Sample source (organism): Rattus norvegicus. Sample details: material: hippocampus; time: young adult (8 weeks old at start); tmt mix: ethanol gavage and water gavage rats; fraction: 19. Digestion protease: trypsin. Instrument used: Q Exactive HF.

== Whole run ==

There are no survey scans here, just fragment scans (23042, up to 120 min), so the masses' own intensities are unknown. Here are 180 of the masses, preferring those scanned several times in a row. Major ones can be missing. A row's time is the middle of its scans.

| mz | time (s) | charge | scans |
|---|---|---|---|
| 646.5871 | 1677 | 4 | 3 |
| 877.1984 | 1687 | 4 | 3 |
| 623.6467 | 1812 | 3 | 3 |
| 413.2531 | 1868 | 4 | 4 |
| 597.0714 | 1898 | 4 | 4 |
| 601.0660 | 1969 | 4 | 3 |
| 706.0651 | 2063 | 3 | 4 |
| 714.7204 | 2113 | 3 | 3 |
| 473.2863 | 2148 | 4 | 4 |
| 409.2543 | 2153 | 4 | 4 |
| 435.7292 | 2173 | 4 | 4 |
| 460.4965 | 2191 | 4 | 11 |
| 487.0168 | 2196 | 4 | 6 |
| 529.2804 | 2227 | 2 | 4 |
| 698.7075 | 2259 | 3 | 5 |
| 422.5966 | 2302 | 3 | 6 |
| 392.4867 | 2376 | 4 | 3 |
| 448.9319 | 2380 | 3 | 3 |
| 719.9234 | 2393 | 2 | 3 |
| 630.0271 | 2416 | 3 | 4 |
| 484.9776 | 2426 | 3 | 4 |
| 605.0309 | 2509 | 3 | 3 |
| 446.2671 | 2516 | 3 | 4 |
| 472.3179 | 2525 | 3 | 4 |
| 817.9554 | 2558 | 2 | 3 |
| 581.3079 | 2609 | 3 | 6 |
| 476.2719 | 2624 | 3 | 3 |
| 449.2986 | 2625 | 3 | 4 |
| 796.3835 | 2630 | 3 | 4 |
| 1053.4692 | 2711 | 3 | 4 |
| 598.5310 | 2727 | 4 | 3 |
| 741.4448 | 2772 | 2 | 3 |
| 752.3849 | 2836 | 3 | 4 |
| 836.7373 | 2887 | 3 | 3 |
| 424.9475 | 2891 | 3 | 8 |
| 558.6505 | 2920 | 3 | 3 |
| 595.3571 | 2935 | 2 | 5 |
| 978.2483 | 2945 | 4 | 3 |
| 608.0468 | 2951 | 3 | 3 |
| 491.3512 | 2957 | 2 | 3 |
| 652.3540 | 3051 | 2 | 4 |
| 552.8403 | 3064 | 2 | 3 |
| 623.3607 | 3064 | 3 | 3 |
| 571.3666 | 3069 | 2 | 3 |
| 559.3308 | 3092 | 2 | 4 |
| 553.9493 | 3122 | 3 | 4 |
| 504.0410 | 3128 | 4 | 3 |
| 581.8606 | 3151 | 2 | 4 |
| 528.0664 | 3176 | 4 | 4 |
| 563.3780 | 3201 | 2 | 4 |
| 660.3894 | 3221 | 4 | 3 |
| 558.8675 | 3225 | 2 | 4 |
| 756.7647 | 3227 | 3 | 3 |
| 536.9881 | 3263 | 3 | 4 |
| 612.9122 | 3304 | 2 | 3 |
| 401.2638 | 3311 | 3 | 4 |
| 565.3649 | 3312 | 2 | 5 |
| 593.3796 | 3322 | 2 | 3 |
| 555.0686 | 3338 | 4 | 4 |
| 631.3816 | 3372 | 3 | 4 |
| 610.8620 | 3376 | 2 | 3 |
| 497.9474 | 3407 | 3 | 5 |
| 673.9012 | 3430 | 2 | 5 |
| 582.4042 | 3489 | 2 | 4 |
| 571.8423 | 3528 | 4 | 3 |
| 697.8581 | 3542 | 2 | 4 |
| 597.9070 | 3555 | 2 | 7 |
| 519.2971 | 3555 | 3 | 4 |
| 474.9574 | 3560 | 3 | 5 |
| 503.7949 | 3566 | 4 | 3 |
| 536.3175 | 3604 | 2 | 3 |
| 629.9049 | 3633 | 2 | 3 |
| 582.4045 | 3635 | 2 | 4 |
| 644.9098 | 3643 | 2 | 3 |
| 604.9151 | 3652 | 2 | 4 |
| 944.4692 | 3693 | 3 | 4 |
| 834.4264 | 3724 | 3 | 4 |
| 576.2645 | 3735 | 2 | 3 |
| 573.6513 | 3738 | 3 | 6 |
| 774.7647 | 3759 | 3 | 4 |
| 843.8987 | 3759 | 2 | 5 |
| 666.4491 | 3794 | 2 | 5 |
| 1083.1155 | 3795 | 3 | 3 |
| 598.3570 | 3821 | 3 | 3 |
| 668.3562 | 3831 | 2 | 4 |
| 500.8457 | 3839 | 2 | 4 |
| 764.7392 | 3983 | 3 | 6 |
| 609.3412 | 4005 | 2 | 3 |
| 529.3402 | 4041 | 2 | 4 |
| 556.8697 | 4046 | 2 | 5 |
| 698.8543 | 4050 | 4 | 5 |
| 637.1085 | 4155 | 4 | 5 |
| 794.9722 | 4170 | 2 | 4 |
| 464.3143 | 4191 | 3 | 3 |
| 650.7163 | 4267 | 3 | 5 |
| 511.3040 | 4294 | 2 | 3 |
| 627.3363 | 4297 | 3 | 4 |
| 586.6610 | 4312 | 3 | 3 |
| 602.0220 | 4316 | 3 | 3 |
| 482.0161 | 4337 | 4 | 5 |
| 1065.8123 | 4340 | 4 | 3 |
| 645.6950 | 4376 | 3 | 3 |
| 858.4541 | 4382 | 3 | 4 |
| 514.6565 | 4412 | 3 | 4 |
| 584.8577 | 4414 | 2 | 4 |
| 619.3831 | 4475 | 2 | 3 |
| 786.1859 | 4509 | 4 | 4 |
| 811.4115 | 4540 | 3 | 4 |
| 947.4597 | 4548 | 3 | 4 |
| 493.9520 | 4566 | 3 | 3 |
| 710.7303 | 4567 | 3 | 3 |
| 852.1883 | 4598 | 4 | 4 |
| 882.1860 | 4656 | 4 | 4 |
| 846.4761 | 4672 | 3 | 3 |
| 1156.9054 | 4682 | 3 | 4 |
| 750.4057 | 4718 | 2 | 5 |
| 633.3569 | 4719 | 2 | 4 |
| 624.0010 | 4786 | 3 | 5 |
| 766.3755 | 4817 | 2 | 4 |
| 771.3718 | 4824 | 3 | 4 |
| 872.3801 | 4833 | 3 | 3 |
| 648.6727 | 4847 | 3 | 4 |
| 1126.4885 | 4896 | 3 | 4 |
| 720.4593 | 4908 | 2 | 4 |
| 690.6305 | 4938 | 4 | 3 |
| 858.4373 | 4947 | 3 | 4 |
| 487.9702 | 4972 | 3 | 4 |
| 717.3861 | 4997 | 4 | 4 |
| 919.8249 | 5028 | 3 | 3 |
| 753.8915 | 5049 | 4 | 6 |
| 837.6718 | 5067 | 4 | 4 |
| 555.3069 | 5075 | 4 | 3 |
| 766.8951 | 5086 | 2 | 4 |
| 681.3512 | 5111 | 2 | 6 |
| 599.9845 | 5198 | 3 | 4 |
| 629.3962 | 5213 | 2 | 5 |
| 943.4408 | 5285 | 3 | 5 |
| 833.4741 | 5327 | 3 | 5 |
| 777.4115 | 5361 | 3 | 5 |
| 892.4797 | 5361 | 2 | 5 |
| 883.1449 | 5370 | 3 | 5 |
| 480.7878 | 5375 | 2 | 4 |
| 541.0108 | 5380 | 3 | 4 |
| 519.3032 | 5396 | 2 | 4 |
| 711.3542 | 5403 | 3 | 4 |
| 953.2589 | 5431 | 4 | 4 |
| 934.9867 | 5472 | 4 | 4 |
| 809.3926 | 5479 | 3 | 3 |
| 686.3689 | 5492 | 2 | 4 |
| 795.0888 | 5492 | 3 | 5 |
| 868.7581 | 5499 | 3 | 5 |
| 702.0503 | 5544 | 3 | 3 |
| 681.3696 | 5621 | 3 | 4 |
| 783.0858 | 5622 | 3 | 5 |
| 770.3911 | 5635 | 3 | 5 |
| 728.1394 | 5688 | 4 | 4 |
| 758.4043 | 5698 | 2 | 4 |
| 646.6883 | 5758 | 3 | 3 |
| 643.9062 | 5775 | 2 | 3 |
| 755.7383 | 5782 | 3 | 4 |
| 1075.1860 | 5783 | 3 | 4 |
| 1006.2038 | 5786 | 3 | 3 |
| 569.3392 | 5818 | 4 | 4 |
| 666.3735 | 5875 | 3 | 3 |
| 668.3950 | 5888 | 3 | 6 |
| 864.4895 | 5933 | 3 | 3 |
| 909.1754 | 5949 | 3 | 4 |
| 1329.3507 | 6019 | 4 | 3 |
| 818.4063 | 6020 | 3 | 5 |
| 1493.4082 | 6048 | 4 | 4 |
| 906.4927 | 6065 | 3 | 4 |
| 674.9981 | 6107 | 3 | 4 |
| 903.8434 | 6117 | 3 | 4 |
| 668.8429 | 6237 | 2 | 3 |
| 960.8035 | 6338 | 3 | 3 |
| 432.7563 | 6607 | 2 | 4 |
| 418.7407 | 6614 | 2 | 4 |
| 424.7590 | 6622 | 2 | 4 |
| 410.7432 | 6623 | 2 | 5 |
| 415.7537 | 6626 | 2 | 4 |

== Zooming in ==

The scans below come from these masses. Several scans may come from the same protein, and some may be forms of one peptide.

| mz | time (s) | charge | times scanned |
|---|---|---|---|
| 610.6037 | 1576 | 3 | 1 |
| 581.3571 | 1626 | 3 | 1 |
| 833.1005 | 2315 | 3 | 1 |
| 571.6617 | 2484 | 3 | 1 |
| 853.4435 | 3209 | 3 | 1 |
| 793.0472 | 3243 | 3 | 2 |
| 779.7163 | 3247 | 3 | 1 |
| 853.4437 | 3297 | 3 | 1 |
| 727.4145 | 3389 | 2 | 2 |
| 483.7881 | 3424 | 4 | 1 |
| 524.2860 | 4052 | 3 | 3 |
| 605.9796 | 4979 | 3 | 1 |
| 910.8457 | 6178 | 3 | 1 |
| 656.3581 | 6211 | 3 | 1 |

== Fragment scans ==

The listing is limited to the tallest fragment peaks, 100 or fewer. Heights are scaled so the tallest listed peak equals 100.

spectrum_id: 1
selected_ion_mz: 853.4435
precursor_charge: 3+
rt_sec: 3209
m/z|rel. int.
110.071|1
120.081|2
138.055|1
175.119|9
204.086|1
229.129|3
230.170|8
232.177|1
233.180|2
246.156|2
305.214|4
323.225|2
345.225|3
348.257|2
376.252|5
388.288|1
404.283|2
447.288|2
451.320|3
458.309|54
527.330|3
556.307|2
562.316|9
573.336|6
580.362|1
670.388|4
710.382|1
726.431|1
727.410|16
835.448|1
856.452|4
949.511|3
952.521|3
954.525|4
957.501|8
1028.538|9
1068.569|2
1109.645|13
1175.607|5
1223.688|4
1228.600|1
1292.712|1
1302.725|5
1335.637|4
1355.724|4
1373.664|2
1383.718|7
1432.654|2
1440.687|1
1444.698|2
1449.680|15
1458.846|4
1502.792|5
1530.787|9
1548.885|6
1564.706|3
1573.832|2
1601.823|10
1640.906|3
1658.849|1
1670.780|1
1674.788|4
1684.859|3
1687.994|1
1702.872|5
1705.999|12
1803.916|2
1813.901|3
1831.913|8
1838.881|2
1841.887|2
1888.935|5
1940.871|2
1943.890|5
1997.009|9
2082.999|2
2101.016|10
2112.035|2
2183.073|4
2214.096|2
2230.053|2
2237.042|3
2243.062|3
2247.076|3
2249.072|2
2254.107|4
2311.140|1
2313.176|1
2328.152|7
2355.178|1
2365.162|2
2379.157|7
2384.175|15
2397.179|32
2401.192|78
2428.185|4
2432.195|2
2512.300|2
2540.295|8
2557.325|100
Fragment annotation: 175.119 -> y1+ +R, 246.156 -> y2+ +A, 345.225 -> y3+ +V, 458.309 -> y4+ +L, 573.336 -> y5+ +N(deam), 670.388 -> y6+ +P, 727.410 -> y7+ +G, 856.452 -> y8+ +E, 957.501 -> y9+ +T, 1028.538 -> y10+ +A, 1175.607 -> y11+ +F, 1335.637 -> y12+ +C(cam), 1449.680 -> y13+ +N, 1564.706 -> y14+ +D, 1997.009 -> y15+ +K(tmtpro), 2112.035 -> y16+ +D, 2183.073 -> y17+ +A, 376.252 -> b1+ +(tmtpro)-A, 447.288 -> b2+ +A, 562.316 -> b3+ +D, 1109.645 -> b5+ +K(tmtpro)D, 1223.688 -> b6+ +N, 1383.718 -> b7+ +C(cam), 1530.787 -> b8+ +F, 1601.823 -> b9+ +A, 1702.872 -> b10+ +T, 1831.913 -> b11+ +E, 1888.935 -> b12+ +G, 2101.016 -> b14+ +PN(deam), 2214.096 -> b15+ +L, 2313.176 -> b16+ +V, 229.129 -> y2-NH3+, 556.307 -> y5-NH3+, 710.382 -> y7-NH3+, 1432.654 -> y13-NH3+, 1684.859 -> b10-H2O+, 1813.901 -> b11-H2O+, 2082.999 -> b14-H2O+, 348.257 -> a1+, 1355.724 -> a7+, 1502.792 -> a8+, 1573.832 -> a9+, 1803.916 -> a11+, 120.081 -> imm F, 305.214 -> tag ion
Proposed sequence: (tmtpro)-AADK(tmtpro)DNC(cam)FATEGPN(deam)LVAR (confident, 99%)

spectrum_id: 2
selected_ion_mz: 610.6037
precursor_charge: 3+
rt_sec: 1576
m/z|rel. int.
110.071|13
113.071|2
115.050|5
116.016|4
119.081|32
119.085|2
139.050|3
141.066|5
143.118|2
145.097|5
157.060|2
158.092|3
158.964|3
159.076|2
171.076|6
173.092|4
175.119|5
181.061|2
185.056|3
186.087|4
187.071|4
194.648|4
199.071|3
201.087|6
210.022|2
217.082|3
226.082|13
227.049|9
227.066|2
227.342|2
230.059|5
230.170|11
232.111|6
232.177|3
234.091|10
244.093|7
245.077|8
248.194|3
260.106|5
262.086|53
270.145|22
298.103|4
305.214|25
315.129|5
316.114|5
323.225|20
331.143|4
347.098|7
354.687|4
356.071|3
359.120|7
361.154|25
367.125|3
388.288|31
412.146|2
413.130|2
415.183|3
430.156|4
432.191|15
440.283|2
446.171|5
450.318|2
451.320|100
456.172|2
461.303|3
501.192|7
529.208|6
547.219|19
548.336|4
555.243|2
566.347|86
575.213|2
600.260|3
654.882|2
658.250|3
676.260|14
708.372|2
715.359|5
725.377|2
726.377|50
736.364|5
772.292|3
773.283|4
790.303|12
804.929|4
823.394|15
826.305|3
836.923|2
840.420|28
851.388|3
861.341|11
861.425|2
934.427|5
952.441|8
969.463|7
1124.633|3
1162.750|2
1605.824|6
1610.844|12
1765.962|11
Fragment annotation: 451.320 -> y1+ +K(tmtpro), 566.347 -> y2+ +D, 726.377 -> y3+ +C(cam), 840.420 -> y4+ +N, 969.463 -> y5+ +E, 262.086 -> b2+ +TC(cam), 361.154 -> b3+ +V, 432.191 -> b4+ +A, 547.219 -> b5+ +D, 676.260 -> b6+ +E, 790.303 -> b7+ +N, 861.341 -> b8+ +A, 548.336 -> y2-H2O+, 708.372 -> y3-H2O+, 354.687 -> y3-H2O++, 823.394 -> y4-NH3+, 952.441 -> y5-NH3+, 529.208 -> b5-H2O+, 658.250 -> b6-H2O+, 772.292 -> b7-H2O+, 773.283 -> b7-NH3+, 234.091 -> a2+, 158.092 -> int(NA-CO), 159.076 -> int(AD-CO), 173.092 -> int(AE-CO), 186.087 -> int(NA), 187.071 -> int(AD), 201.087 -> int(AE), 217.082 -> int(DE-CO), 226.082 -> int(EN-H2O), 227.066 -> int(DE-H2O), 232.111 -> int(C(cam)V-CO), 244.093 -> int(EN), 245.077 -> int(DE), 260.106 -> int(C(cam)V), 298.103 -> int(ADE-H2O), 315.129 -> int(ENA), 316.114 -> int(ADE), 331.143 -> int(C(cam)VA), 359.120 -> int(DEN), 415.183 -> int(VADE), 430.156 -> int(ADEN), 446.171 -> int(C(cam)VAD), 305.214 -> tag ion
Proposed sequence: TC(cam)VADENAENC(cam)DK(tmtpro) (confident, 99%)

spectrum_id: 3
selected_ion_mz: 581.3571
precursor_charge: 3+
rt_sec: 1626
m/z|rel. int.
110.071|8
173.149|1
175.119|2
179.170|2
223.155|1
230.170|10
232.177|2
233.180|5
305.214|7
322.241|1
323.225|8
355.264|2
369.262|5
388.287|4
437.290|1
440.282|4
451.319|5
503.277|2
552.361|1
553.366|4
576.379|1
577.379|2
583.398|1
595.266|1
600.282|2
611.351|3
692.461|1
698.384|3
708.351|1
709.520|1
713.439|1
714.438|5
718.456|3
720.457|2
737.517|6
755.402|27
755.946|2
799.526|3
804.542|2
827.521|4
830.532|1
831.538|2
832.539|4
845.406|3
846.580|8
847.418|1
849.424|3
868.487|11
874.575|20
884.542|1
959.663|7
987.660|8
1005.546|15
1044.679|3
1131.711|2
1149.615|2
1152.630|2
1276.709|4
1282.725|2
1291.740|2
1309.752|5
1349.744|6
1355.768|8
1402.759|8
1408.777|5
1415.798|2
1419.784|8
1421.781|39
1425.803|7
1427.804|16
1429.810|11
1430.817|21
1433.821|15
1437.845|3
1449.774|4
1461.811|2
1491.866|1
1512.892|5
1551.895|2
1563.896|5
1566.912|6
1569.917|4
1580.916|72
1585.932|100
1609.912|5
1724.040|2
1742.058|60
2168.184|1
Fragment annotation: 451.319 -> y1+ +K(tmtpro), 611.351 -> y2+ +C(cam), 698.384 -> y3+ +S, 755.402 -> y4+ +G, 868.487 -> y5+ +I, 1005.546 -> y6+ +H, 503.277 -> y6++, 737.517 -> b1+ +(tmtpro)-K(tmtpro), 369.262 -> b1++, 874.575 -> b2+ +H, 987.660 -> b3+ +I, 1044.679 -> b4+ +G, 1131.711 -> b5+ +S, 1291.740 -> b6+ +C(cam), 709.520 -> a1+, 846.580 -> a2+, 959.663 -> a3+, 1742.058 -> parent+, 110.071 -> imm H, 305.214 -> tag ion
Proposed sequence: (tmtpro)-K(tmtpro)HIGSC(cam)K(tmtpro) (confident, 99%)

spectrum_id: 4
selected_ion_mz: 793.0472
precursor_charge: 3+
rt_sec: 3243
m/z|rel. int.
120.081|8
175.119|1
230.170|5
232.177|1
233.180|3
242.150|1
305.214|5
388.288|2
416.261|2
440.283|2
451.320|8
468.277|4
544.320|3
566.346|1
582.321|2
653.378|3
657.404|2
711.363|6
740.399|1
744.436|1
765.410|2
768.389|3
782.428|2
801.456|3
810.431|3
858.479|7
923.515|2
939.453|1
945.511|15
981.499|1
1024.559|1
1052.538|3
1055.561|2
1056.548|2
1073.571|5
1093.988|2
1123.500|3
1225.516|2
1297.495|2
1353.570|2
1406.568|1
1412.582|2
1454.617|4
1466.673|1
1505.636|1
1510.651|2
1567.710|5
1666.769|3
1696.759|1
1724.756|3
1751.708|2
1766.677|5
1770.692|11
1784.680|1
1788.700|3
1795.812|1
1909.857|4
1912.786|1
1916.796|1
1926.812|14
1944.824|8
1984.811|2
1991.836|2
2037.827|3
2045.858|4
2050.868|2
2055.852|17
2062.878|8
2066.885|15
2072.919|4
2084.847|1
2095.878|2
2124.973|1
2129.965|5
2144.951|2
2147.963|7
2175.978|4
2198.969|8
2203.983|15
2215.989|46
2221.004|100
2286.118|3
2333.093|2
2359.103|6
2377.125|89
Fragment annotation: 451.320 -> y1+ +K(tmtpro), 566.346 -> y2+ +D, 653.378 -> y3+ +S, 1225.516 -> y7+, 1353.570 -> y8+ +Q, 1454.617 -> y9+ +T, 1567.710 -> y10+ +L, 1666.769 -> y11+ +V, 1795.812 -> y12+ +E, 1909.857 -> y13+ +N, 468.277 -> b1+ +(tmtpro)-Y, 582.321 -> b2+ +N, 711.363 -> b3+ +E, 810.431 -> b4+ +V, 923.515 -> b5+ +L, 1024.559 -> b6+ +T, 1724.756 -> b11+, 1926.812 -> b13+ +SD, 440.283 -> a1+, 1696.759 -> a11+, 2377.125 -> parent+, 305.214 -> tag ion
Proposed sequence: (tmtpro)-YNEVLTQC(cam)C(cam)TESDK(tmtpro), carrying a sodium ion in place of a proton (+21.982 Da) at an undetermined site (tentative, 40%)

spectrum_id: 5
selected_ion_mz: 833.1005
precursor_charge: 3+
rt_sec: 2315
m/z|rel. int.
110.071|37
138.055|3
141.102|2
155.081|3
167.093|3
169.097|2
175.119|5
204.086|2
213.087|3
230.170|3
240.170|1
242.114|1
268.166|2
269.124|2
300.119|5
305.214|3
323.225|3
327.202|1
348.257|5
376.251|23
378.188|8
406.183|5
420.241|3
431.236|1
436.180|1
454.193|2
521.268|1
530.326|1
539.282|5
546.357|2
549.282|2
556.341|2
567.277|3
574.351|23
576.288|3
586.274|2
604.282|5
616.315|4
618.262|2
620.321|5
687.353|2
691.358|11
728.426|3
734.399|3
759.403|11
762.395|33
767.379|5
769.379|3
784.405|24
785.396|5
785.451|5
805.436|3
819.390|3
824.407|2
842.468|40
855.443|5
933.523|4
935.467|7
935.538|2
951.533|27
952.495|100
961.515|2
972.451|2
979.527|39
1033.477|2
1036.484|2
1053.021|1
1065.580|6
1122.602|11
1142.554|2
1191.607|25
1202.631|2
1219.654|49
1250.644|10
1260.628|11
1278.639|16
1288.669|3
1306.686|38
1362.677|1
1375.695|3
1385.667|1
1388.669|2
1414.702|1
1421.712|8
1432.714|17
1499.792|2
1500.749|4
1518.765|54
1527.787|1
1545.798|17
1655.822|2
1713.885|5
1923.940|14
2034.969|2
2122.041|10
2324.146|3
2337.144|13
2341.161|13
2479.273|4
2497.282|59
Fragment annotation: 175.119 -> y1+ +R, 431.236 -> y3+ +QQ, 616.315 -> y5+ +GQ, 687.353 -> y6+ +A, 784.405 -> y7+ +P, 855.443 -> y8+ +A, 952.495 -> y9+ +P, 1065.580 -> y10+ +L, 1122.602 -> y11+ +G, 1219.654 -> y12+ +P, 1306.686 -> y13+ +S, 1421.712 -> y14+ +D, 1518.765 -> y15+ +P, 1655.822 -> y16+ +H, 1923.940 -> y20+, 2122.041 -> y22+ +PT, 376.251 -> b1+ +(tmtpro)-A, 574.351 -> b3+ +PT, 728.426 -> b5+ +PG, 785.451 -> b6+ +G, 842.468 -> b7+ +G, 979.527 -> b8+ +H, 1191.607 -> b10+ +PD, 1278.639 -> b11+ +S, 1375.695 -> b12+ +P, 1432.714 -> b13+ +G, 1545.798 -> b14+ +L, 1713.885 -> b16+ +PA, 767.379 -> y7-NH3+, 935.467 -> y9-NH3+, 1202.631 -> y12-NH3+, 1288.669 -> y13-H2O+, 1500.749 -> y15-H2O+, 1053.021 -> y22-NH3++, 556.341 -> b3-H2O+, 961.515 -> b8-H2O+, 1260.628 -> b11-H2O+, 1414.702 -> b13-H2O+, 1527.787 -> b14-H2O+, 348.257 -> a1+, 546.357 -> a3+, 951.533 -> a8+, 1250.644 -> a11+, 2497.282 -> parent+, 141.102 -> int(PA-CO), 155.081 -> int(PG), 169.097 -> int(PA), 213.087 -> int(PD), 242.114 -> int(SPG), 268.166 -> int(PGL), 269.124 -> int(PGGG), 300.119 -> int(PDS), 406.183 -> int(PGGGH), 454.193 -> int(PDSPG), 567.277 -> int(PDSPGL), 110.071 -> imm H, 305.214 -> tag ion
Proposed sequence: (tmtpro)-APTPGGGHPDSPGLPAPAGQQQR (confident, 99%)

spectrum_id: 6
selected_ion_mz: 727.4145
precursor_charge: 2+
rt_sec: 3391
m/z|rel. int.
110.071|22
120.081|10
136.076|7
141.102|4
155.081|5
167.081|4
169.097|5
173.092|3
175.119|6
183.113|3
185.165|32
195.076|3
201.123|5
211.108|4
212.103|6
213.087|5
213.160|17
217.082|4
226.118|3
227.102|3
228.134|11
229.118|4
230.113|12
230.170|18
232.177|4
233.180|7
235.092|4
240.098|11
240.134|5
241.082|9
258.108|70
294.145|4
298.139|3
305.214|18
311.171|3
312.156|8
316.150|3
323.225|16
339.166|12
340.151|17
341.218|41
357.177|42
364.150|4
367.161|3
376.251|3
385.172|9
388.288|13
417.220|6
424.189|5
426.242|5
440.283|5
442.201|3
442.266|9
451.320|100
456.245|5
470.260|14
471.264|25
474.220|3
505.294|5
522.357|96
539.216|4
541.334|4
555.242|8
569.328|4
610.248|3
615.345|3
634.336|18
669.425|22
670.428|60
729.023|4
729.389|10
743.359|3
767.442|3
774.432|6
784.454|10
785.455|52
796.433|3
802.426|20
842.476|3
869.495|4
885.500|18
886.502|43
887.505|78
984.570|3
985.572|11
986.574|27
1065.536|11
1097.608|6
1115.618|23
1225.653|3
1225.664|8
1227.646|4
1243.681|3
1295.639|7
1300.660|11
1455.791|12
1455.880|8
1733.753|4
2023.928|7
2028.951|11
Fragment annotation: 451.320 -> y1+ +K(tmtpro), 522.357 -> y2+ +A, 669.425 -> y3+ +F, 784.454 -> y4+ +D, 885.500 -> y5+ +T, 984.570 -> y6+ +V, 213.160 -> b2+ +LV, 341.218 -> b3+ +Q, 470.260 -> b4+ +E, 569.328 -> b5+ +V, 185.165 -> a2+, 442.266 -> a4+, 541.334 -> a5+, 298.139 -> int(VTD-H2O), 316.150 -> int(VTD), 339.166 -> int(VQE-H2O), 357.177 -> int(VQE), 364.150 -> int(TDF), 456.245 -> int(VQEV), 120.081 -> imm F, 305.214 -> tag ion
Proposed sequence: LVQEVTDFAK(tmtpro) (confident, 99%)

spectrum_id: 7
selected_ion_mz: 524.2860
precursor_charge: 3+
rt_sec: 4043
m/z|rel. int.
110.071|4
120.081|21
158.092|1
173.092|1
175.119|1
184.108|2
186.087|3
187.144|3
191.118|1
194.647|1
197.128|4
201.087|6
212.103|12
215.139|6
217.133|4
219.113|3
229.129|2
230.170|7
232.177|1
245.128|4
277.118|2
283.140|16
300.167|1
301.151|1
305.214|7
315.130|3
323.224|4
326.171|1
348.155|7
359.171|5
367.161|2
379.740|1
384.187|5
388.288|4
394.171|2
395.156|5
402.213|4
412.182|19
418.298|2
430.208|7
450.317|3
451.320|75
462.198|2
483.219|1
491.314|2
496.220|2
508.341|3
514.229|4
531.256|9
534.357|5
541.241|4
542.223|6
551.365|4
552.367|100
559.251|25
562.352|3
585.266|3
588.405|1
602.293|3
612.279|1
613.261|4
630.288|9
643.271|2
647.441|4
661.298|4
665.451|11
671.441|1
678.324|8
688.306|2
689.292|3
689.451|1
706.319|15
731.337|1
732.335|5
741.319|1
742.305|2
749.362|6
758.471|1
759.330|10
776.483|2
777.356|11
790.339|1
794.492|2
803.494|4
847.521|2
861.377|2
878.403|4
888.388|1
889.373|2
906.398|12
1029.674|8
Fragment annotation: 451.320 -> y1+ +K(tmtpro), 552.367 -> y2+ +T, 665.451 -> y3+ +I, 794.492 -> y4+ +E, 245.128 -> b2+ +FP, 359.171 -> b3+ +N, 430.208 -> b4+ +A, 559.251 -> b5+ +E, 706.319 -> b6+ +F, 777.356 -> b7+ +A, 906.398 -> b8+ +E, 534.357 -> y2-H2O+, 647.441 -> y3-H2O+, 776.483 -> y4-H2O+, 847.521 -> y5-H2O+, 541.241 -> b5-H2O+, 542.223 -> b5-NH3+, 688.306 -> b6-H2O+, 689.292 -> b6-NH3+, 888.388 -> b8-H2O+, 889.373 -> b8-NH3+, 217.133 -> a2+, 402.213 -> a4+, 531.256 -> a5+, 678.324 -> a6+, 749.362 -> a7+, 878.403 -> a8+, 158.092 -> int(NA-CO), 173.092 -> int(AE-CO), 184.108 -> int(PN-CO), 186.087 -> int(NA), 187.144 -> int(IT-CO), 191.118 -> int(FA-CO), 197.128 -> int(IT-H2O), 201.087 -> int(AE), 212.103 -> int(PN), 215.139 -> int(IT), 219.113 -> int(FA), 277.118 -> int(EF), 283.140 -> int(PNA), 315.130 -> int(NAE), 348.155 -> int(AEF), 412.182 -> int(PNAE), 462.198 -> int(NAEF), 630.288 -> int(PNAEFA), 120.081 -> imm F, 305.214 -> tag ion
Proposed sequence: FPNAEFAEITK(tmtpro) (confident, 98%)

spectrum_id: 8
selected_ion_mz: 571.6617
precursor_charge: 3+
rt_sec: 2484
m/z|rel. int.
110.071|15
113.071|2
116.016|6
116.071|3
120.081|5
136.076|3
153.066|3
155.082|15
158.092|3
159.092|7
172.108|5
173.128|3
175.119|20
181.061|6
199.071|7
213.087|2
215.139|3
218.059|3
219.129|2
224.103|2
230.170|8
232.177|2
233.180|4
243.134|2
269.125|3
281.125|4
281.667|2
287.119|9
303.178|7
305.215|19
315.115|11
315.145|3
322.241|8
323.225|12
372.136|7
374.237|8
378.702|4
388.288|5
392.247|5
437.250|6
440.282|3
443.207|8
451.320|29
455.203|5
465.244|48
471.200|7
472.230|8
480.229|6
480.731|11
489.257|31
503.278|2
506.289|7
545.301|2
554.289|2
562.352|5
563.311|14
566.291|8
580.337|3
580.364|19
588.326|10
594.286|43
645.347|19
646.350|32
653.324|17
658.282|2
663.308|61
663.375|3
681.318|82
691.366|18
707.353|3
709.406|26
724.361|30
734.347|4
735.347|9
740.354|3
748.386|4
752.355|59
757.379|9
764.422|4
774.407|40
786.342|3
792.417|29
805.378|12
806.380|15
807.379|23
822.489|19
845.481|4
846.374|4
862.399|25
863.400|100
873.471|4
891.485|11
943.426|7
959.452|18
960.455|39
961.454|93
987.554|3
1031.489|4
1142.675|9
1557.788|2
Fragment annotation: 451.320 -> y1+ +K(tmtpro), 580.364 -> y2+ +E, 709.406 -> y3+ +E, 822.489 -> y4+ +I, 392.247 -> b1+ +(tmtpro)-S, 506.289 -> b2+ +N, 563.311 -> b3+ +G, 691.366 -> b4+ +Q, 792.417 -> b5+ +T, 891.485 -> b6+ +V, 562.352 -> y2-H2O+, 545.301 -> b3-H2O+, 774.407 -> b5-H2O+, 873.471 -> b6-H2O+, 663.375 -> a4+, 764.422 -> a5+, 305.215 -> tag ion
Proposed sequence: (tmtpro)-SNGQTVIEEK(tmtpro) (confident, 99%)

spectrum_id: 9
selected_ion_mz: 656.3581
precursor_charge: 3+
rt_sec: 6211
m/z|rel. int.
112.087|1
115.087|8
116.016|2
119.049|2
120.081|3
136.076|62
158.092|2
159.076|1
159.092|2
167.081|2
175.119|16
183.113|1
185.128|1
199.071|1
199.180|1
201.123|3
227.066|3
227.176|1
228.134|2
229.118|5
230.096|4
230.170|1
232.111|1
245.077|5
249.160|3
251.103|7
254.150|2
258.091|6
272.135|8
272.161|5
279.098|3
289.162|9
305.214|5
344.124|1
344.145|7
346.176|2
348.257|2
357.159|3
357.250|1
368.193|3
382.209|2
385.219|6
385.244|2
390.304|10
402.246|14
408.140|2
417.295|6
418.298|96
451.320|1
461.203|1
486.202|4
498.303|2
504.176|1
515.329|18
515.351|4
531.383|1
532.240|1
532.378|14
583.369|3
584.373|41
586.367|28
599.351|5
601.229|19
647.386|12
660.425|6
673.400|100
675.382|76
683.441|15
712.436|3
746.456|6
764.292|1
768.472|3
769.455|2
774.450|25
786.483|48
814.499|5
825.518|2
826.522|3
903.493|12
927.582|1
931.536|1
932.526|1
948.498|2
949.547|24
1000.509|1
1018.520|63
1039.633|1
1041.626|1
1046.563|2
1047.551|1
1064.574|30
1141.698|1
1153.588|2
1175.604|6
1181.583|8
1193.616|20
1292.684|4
Fragment annotation: 175.119 -> y1+ +R, 289.162 -> y2+ +N, 402.246 -> y3+ +L, 515.329 -> y4+ +I, 586.367 -> y5+ +A, 673.400 -> y6+ +S, 786.483 -> y7+ +L, 949.547 -> y8+ +Y, 1064.574 -> y9+ +D, 1193.616 -> y10+ +E, 1292.684 -> y11+ +V, 418.298 -> b1+ +(tmtpro)-L, 515.351 -> b2+ +P, 675.382 -> b3+ +C(cam), 774.450 -> b4+ +V, 903.493 -> b5+ +E, 1018.520 -> b6+ +D, 1181.583 -> b7+ +Y, 158.092 -> y1-NH3+, 272.135 -> y2-NH3+, 385.219 -> y3-NH3+, 498.303 -> y4-NH3+, 768.472 -> y7-H2O+, 769.455 -> y7-NH3+, 931.536 -> y8-H2O+, 932.526 -> y8-NH3+, 1046.563 -> y9-H2O+, 1047.551 -> y9-NH3+, 1175.604 -> y10-H2O+, 1000.509 -> b6-H2O+, 390.304 -> a1+, 647.386 -> a3+, 746.456 -> a4+, 1153.588 -> a7+, 159.076 -> int(SA), 183.113 -> int(LS-H2O), 185.128 -> int(AI), 199.180 -> int(IL-CO), 201.123 -> int(LS), 227.066 -> int(ED-H2O), 227.176 -> int(IL), 228.134 -> int(LN), 229.118 -> int(VE), 230.096 -> int(PC(cam)-CO), 245.077 -> int(ED), 251.103 -> int(DY-CO), 254.150 -> int(LSA-H2O), 258.091 -> int(PC(cam)), 272.161 -> int(LSA), 279.098 -> int(DY), 344.145 -> int(VED), 357.159 -> int(PC(cam)V), 385.244 -> int(LSAI), 408.140 -> int(EDY), 486.202 -> int(PC(cam)VE), 504.176 -> int(C(cam)VED), 601.229 -> int(PC(cam)VED), 764.292 -> int(PC(cam)VEDY), 112.087 -> imm R-NH3, 136.076 -> imm Y, 305.214 -> tag ion
Proposed sequence: (tmtpro)-LPC(cam)VEDYLSAILNR (confident, 99%)

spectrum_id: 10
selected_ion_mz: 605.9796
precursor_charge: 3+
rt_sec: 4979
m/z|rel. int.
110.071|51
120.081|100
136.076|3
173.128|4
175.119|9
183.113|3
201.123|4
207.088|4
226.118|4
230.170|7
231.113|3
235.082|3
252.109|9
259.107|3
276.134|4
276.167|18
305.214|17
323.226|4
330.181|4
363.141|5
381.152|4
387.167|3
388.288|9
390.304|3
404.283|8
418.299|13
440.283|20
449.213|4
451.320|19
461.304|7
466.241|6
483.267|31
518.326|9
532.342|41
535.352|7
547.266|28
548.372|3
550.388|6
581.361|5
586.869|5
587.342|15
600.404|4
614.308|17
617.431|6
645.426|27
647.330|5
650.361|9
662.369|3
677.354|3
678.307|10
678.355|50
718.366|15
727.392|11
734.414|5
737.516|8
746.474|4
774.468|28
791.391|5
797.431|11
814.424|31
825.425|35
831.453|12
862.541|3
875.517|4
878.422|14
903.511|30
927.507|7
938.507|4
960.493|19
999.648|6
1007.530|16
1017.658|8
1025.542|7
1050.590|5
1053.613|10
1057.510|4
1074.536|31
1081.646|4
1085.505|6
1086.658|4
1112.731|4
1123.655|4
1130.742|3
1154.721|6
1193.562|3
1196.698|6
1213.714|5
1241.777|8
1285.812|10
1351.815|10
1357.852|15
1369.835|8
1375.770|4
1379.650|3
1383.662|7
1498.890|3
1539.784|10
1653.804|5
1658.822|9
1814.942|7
Fragment annotation: 175.119 -> y1+ +R, 547.266 -> y4+ +PQM(ox), 678.307 -> y5+ +M, 791.391 -> y6+ +L, 878.422 -> y7+ +S, 404.283 -> b1+ +(tmtpro)-V, 461.304 -> b2+ +G, 518.326 -> b3+ +G, 678.355 -> b4+ +C(cam), 825.425 -> b5+ +F, 938.507 -> b6+ +L, 1025.542 -> b7+ +S, 483.267 -> y4-CH4SO+, 614.308 -> y5-CH4SO+, 727.392 -> y6-CH4SO+, 814.424 -> y7-CH4SO+, 927.507 -> y8-CH4SO+, 1007.530 -> b7-H2O+, 650.361 -> a4+, 797.431 -> a5+, 120.081 -> imm F, 305.214 -> tag ion
Proposed sequence: (tmtpro)-VGGC(cam)FLSLMPQM(ox)R (confident, 99%)

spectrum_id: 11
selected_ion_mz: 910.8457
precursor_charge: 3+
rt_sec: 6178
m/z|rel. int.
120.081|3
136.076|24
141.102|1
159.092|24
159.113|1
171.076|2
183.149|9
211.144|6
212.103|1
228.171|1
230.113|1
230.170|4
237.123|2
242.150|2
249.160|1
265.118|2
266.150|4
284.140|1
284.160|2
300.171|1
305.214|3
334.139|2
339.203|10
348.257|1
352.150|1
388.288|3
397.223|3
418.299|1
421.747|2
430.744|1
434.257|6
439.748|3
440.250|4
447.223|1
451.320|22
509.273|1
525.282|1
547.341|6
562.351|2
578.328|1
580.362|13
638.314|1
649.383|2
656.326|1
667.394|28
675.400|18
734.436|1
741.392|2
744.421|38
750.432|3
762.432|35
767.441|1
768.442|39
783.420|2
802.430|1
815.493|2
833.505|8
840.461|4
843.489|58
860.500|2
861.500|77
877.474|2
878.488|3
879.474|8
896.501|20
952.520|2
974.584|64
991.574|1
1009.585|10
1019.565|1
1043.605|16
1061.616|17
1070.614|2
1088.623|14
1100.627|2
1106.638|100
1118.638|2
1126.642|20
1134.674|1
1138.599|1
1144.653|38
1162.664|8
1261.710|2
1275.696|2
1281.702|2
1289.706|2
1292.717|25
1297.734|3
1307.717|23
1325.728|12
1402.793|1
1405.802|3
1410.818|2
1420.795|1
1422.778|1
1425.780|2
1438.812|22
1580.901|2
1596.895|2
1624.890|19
Fragment annotation: 451.320 -> y1+ +K(tmtpro), 580.362 -> y2+ +E, 667.394 -> y3+ +S, 768.442 -> y4+ +T, 896.501 -> y5+ +Q, 1009.585 -> y6+ +L, 1106.638 -> y7+ +P, 1292.717 -> y8+ +W, 1405.802 -> y9+ +L, 434.257 -> b1+ +(tmtpro)-E, 547.341 -> b2+ +L, 675.400 -> b3+ +Q, 762.432 -> b4+ +S, 861.500 -> b5+ +V, 974.584 -> b6+ +L, 1061.616 -> b7+ +S, 1162.664 -> b8+ +T, 1325.728 -> b9+ +Y, 1438.812 -> b10+ +L, 1624.890 -> b11+ +W, 562.351 -> y2-H2O+, 649.383 -> y3-H2O+, 750.432 -> y4-H2O+, 878.488 -> y5-H2O+, 879.474 -> y5-NH3+, 439.748 -> y5-H2O++, 991.574 -> y6-H2O+, 1088.623 -> y7-H2O+, 1275.696 -> y8-NH3+, 1019.565 -> y15-H2O++, 744.421 -> b4-H2O+, 843.489 -> b5-H2O+, 1043.605 -> b7-H2O+, 1144.653 -> b8-H2O+, 1307.717 -> b9-H2O+, 1420.795 -> b10-H2O+, 734.436 -> a4+, 833.505 -> a5+, 1134.674 -> a8+, 1297.734 -> a9+, 1410.818 -> a10+, 1596.895 -> a11+, 183.149 -> int(PL-CO), 211.144 -> int(PL), 212.103 -> int(QT-H2O), 230.113 -> int(QT), 237.123 -> int(TY-CO), 242.150 -> int(LQ), 265.118 -> int(TY), 284.140 -> int(WP), 300.171 -> int(LW), 334.139 -> int(STY-H2O), 339.203 -> int(PLQ), 352.150 -> int(STY), 397.223 -> int(LWP), 440.250 -> int(PLQT), 525.282 -> int(WPLQ), 656.326 -> int(PLQTSE), 136.076 -> imm Y, 159.092 -> imm W, 305.214 -> tag ion
Proposed sequence: (tmtpro)-ELQSVLSTYLWPLQTSEK(tmtpro) (confident, 99%)

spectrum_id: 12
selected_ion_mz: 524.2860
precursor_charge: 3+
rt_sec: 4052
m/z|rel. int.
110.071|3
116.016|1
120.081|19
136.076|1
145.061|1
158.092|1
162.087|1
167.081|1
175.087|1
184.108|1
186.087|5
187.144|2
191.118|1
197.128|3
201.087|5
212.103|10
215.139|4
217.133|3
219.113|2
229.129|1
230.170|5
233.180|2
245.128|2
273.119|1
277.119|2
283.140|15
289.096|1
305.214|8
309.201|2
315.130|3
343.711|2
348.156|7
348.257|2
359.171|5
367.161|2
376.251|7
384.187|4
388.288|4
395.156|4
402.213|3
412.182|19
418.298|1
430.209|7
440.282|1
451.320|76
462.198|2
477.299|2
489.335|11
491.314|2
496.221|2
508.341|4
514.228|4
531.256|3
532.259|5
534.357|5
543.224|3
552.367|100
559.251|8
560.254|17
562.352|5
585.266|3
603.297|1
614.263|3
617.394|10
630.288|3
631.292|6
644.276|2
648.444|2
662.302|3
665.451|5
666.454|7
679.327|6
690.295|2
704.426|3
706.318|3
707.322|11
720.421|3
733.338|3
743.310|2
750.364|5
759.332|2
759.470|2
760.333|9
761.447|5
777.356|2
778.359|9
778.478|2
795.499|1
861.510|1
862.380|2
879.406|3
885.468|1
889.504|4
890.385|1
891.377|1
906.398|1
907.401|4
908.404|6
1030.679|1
Same precursor as scan 7 and at about the same time. The peaks in common include that scan's b4+, b5+, b6+, b7+, b8+, y1+, y2+ and y3+.
Fragment annotation: 451.320 -> y1+ +K(tmtpro), 552.367 -> y2+ +T, 665.451 -> y3+ +I, 245.128 -> b2+ +FP, 359.171 -> b3+ +N, 430.209 -> b4+ +A, 559.251 -> b5+ +E, 706.318 -> b6+ +F, 777.356 -> b7+ +A, 906.398 -> b8+ +E, 534.357 -> y2-H2O+, 760.333 -> b7-NH3+, 217.133 -> a2+, 402.213 -> a4+, 531.256 -> a5+, 158.092 -> int(NA-CO), 184.108 -> int(PN-CO), 186.087 -> int(NA), 187.144 -> int(IT-CO), 191.118 -> int(FA-CO), 197.128 -> int(IT-H2O), 201.087 -> int(AE), 212.103 -> int(PN), 215.139 -> int(IT), 219.113 -> int(FA), 277.119 -> int(EF), 283.140 -> int(PNA), 315.130 -> int(NAE), 348.156 -> int(AEF), 412.182 -> int(PNAE), 462.198 -> int(NAEF), 630.288 -> int(PNAEFA), 120.081 -> imm F, 305.214 -> tag ion
Proposed sequence: FPNAEFAEITK(tmtpro) (confident, 99%)

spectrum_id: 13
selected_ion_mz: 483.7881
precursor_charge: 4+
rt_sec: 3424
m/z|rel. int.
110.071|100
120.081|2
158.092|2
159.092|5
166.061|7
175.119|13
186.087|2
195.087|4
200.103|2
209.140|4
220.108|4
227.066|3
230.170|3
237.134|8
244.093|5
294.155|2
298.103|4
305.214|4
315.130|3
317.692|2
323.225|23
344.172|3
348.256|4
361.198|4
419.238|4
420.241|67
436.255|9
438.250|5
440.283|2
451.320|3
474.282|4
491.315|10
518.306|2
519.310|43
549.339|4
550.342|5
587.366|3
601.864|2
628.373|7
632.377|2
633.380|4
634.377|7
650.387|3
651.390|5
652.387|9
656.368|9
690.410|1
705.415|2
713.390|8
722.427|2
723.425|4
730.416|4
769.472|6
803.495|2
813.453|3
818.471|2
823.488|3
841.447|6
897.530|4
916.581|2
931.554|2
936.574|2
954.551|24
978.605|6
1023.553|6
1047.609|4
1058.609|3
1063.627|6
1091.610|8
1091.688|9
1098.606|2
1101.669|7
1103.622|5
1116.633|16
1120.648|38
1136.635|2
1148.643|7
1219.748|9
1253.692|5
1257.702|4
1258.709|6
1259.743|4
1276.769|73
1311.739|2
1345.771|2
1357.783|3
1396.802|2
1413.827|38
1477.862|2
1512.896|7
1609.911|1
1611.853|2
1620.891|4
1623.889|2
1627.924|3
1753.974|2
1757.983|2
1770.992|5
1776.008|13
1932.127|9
Fragment annotation: nothing assigned
Proposed sequence: no reliable match

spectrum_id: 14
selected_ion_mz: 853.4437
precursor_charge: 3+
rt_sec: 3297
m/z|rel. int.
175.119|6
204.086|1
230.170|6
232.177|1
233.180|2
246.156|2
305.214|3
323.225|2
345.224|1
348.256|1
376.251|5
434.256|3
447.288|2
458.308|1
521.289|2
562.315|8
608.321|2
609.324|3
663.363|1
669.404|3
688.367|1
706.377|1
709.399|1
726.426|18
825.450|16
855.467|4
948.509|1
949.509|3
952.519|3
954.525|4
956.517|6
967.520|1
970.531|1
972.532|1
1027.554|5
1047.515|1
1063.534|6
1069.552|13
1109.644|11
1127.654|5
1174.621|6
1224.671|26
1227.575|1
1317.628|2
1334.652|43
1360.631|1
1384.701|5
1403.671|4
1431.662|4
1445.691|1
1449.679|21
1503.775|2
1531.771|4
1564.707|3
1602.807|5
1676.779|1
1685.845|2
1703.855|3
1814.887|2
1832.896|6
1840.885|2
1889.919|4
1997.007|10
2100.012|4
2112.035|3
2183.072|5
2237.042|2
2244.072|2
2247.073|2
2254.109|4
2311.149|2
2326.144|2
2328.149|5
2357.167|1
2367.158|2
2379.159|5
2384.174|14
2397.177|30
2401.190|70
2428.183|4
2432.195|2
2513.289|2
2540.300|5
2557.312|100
The same precursor as scan 1. A modification may sit on another residue here, which would move the fragments between the two sites. The peaks in common include that scan's y2+, y3+, y4+, y13+, y14+, y15+, y16+ and y17+.
Fragment annotation: 175.119 -> y1+ +R, 246.156 -> y2+ +A, 345.224 -> y3+ +V, 458.308 -> y4+ +L, 669.404 -> y6+ +PN, 726.426 -> y7+ +G, 855.467 -> y8+ +E, 956.517 -> y9+ +T, 1027.554 -> y10+ +A, 1174.621 -> y11+ +F, 1334.652 -> y12+ +C(cam), 1449.679 -> y13+ +N(deam), 1564.707 -> y14+ +D, 1997.007 -> y15+ +K(tmtpro), 2112.035 -> y16+ +D, 2183.072 -> y17+ +A, 376.251 -> b1+ +(tmtpro)-A, 447.288 -> b2+ +A, 562.315 -> b3+ +D, 1109.644 -> b5+ +K(tmtpro)D, 1224.671 -> b6+ +N(deam), 1384.701 -> b7+ +C(cam), 1531.771 -> b8+ +F, 1602.807 -> b9+ +A, 1703.855 -> b10+ +T, 1832.896 -> b11+ +E, 1889.919 -> b12+ +G, 709.399 -> y7-NH3+, 1317.628 -> y12-NH3+, 1431.662 -> y13-H2O+, 1047.515 -> y16-H2O++, 1685.845 -> b10-H2O+, 1814.887 -> b11-H2O+, 2367.158 -> b17-NH3+, 348.256 -> a1+, 1503.775 -> a8+, 663.363 -> int(DK(tmtpro)D), 305.214 -> tag ion
Proposed sequence: (tmtpro)-AADK(tmtpro)DN(deam)C(cam)FATEGPNLVAR (confident, 99%)

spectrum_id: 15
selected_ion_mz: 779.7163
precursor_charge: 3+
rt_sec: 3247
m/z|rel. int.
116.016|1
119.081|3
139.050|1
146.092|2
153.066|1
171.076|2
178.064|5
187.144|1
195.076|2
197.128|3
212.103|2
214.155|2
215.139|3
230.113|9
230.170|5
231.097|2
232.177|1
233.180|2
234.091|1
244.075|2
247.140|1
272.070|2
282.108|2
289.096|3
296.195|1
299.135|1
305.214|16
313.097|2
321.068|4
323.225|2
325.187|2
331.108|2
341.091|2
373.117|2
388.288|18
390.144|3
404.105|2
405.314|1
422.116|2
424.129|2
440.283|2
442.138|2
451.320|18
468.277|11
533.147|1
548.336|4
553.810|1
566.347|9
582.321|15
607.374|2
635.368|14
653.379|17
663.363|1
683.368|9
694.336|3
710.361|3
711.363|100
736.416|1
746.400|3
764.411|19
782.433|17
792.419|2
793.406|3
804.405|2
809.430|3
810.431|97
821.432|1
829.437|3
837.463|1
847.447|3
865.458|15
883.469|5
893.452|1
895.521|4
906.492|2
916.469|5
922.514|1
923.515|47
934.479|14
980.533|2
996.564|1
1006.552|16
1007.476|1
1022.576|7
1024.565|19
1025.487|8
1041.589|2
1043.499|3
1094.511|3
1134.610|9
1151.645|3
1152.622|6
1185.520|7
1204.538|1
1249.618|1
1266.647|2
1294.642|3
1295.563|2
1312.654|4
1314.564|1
Fragment annotation: 451.320 -> y1+ +K(tmtpro), 566.347 -> y2+ +D, 653.379 -> y3+ +S, 764.411 -> y4+ +E(-h2o), 865.458 -> y5+ +T, 1025.487 -> y6+ +C(cam), 1185.520 -> y7+ +C(cam), 468.277 -> b1+ +(tmtpro)-Y, 582.321 -> b2+ +N, 711.363 -> b3+ +E, 810.431 -> b4+ +V, 923.515 -> b5+ +L, 1024.565 -> b6+ +T, 1152.622 -> b7+ +Q, 1312.654 -> b8+ +C(cam), 548.336 -> y2-H2O+, 635.368 -> y3-H2O+, 746.400 -> y4-H2O+, 847.447 -> y5-H2O+, 1007.476 -> y6-H2O+, 1295.563 -> y8-H2O+, 694.336 -> b3-NH3+, 792.419 -> b4-H2O+, 793.406 -> b4-NH3+, 906.492 -> b5-NH3+, 1006.552 -> b6-H2O+, 1134.610 -> b7-H2O+, 1294.642 -> b8-H2O+, 440.283 -> a1+, 683.368 -> a3+, 782.433 -> a4+, 895.521 -> a5+, 996.564 -> a6+, 187.144 -> int(LT-CO), 197.128 -> int(LT-H2O), 212.103 -> int(TQ-H2O), 215.139 -> int(LT), 230.113 -> int(TQ), 289.096 -> int(QC(cam)), 321.068 -> int(C(cam)C(cam)), 373.117 -> int(C(cam)TE(-h2o)), 390.144 -> int(TQC(cam)), 404.105 -> int(C(cam)C(cam)T-H2O), 422.116 -> int(C(cam)C(cam)T), 533.147 -> int(C(cam)C(cam)TE(-h2o)), 305.214 -> tag ion
Proposed sequence: (tmtpro)-YNEVLTQC(cam)C(cam)TE(-h2o)SDK(tmtpro) (tentative, 55%) or (tmtpro)-YNEVLTQC(cam)C(cam)TES(-h2o)DK(tmtpro) (doubtful, 20%) or (tmtpro)-YNEVLTQC(cam)C(cam)T(-h2o)ESDK(tmtpro) (doubtful, 15%)
The doubt is over which residue is modified.

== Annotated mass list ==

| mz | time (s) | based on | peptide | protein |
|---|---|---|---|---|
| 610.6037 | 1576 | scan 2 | TC(cam)VADENAENC(cam)DK(tmtpro) | Alb |
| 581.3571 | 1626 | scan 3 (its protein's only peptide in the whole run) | (tmtpro)-K(tmtpro)HIGSC(cam)K(tmtpro) | Hint3 (rests on one peptide) |
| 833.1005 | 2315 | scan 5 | (tmtpro)-APTPGGGHPDSPGLPAPAGQQQR | Apba1 |
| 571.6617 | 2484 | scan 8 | (tmtpro)-SNGQTVIEEK(tmtpro) | Arhgef7 |
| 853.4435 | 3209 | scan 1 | (tmtpro)-AADK(tmtpro)DNC(cam)FATEGPN(deam)LVAR | Alb |
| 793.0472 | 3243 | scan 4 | (tmtpro)-YNEVLTQC(cam)C(cam)TESDK(tmtpro) and a sodium ion in place of a proton (+21.982 Da), position not fixed by the fragments (only a guess) | Alb, if the peptide is right |
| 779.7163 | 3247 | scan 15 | (tmtpro)-YNEVLTQC(cam)C(cam)TE(-h2o)SDK(tmtpro) (site uncertain) | Alb |
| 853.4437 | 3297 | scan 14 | (tmtpro)-AADK(tmtpro)DN(deam)C(cam)FATEGPNLVAR | Alb |
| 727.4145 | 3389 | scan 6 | LVQEVTDFAK(tmtpro) | Alb |
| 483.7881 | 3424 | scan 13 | unknown | - |
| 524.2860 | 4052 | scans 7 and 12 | FPNAEFAEITK(tmtpro) | Alb |
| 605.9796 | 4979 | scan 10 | (tmtpro)-VGGC(cam)FLSLMPQM(ox)R | Arhgef7 |
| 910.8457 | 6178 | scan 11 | (tmtpro)-ELQSVLSTYLWPLQTSEK(tmtpro) | Arhgef7 |
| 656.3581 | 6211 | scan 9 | (tmtpro)-LPC(cam)VEDYLSAILNR | Alb |

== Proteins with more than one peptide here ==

- Scans 1, 2, 6, 7, 9, 12, 14 and 15: 6 peptides of Albumin (Alb, P02770). These scans cover residues 66-88, 185-198, 247-257, 470-483 and 585-602 of its 608 residues. Scan 4 may belong here too.
- Scans 8, 10 and 11: 3 peptides of Rho guanine nucleotide exchange factor 7 (Arhgef7, O55043). These scans cover residues 111-128, 168-180 and 579-588 of its 646 residues.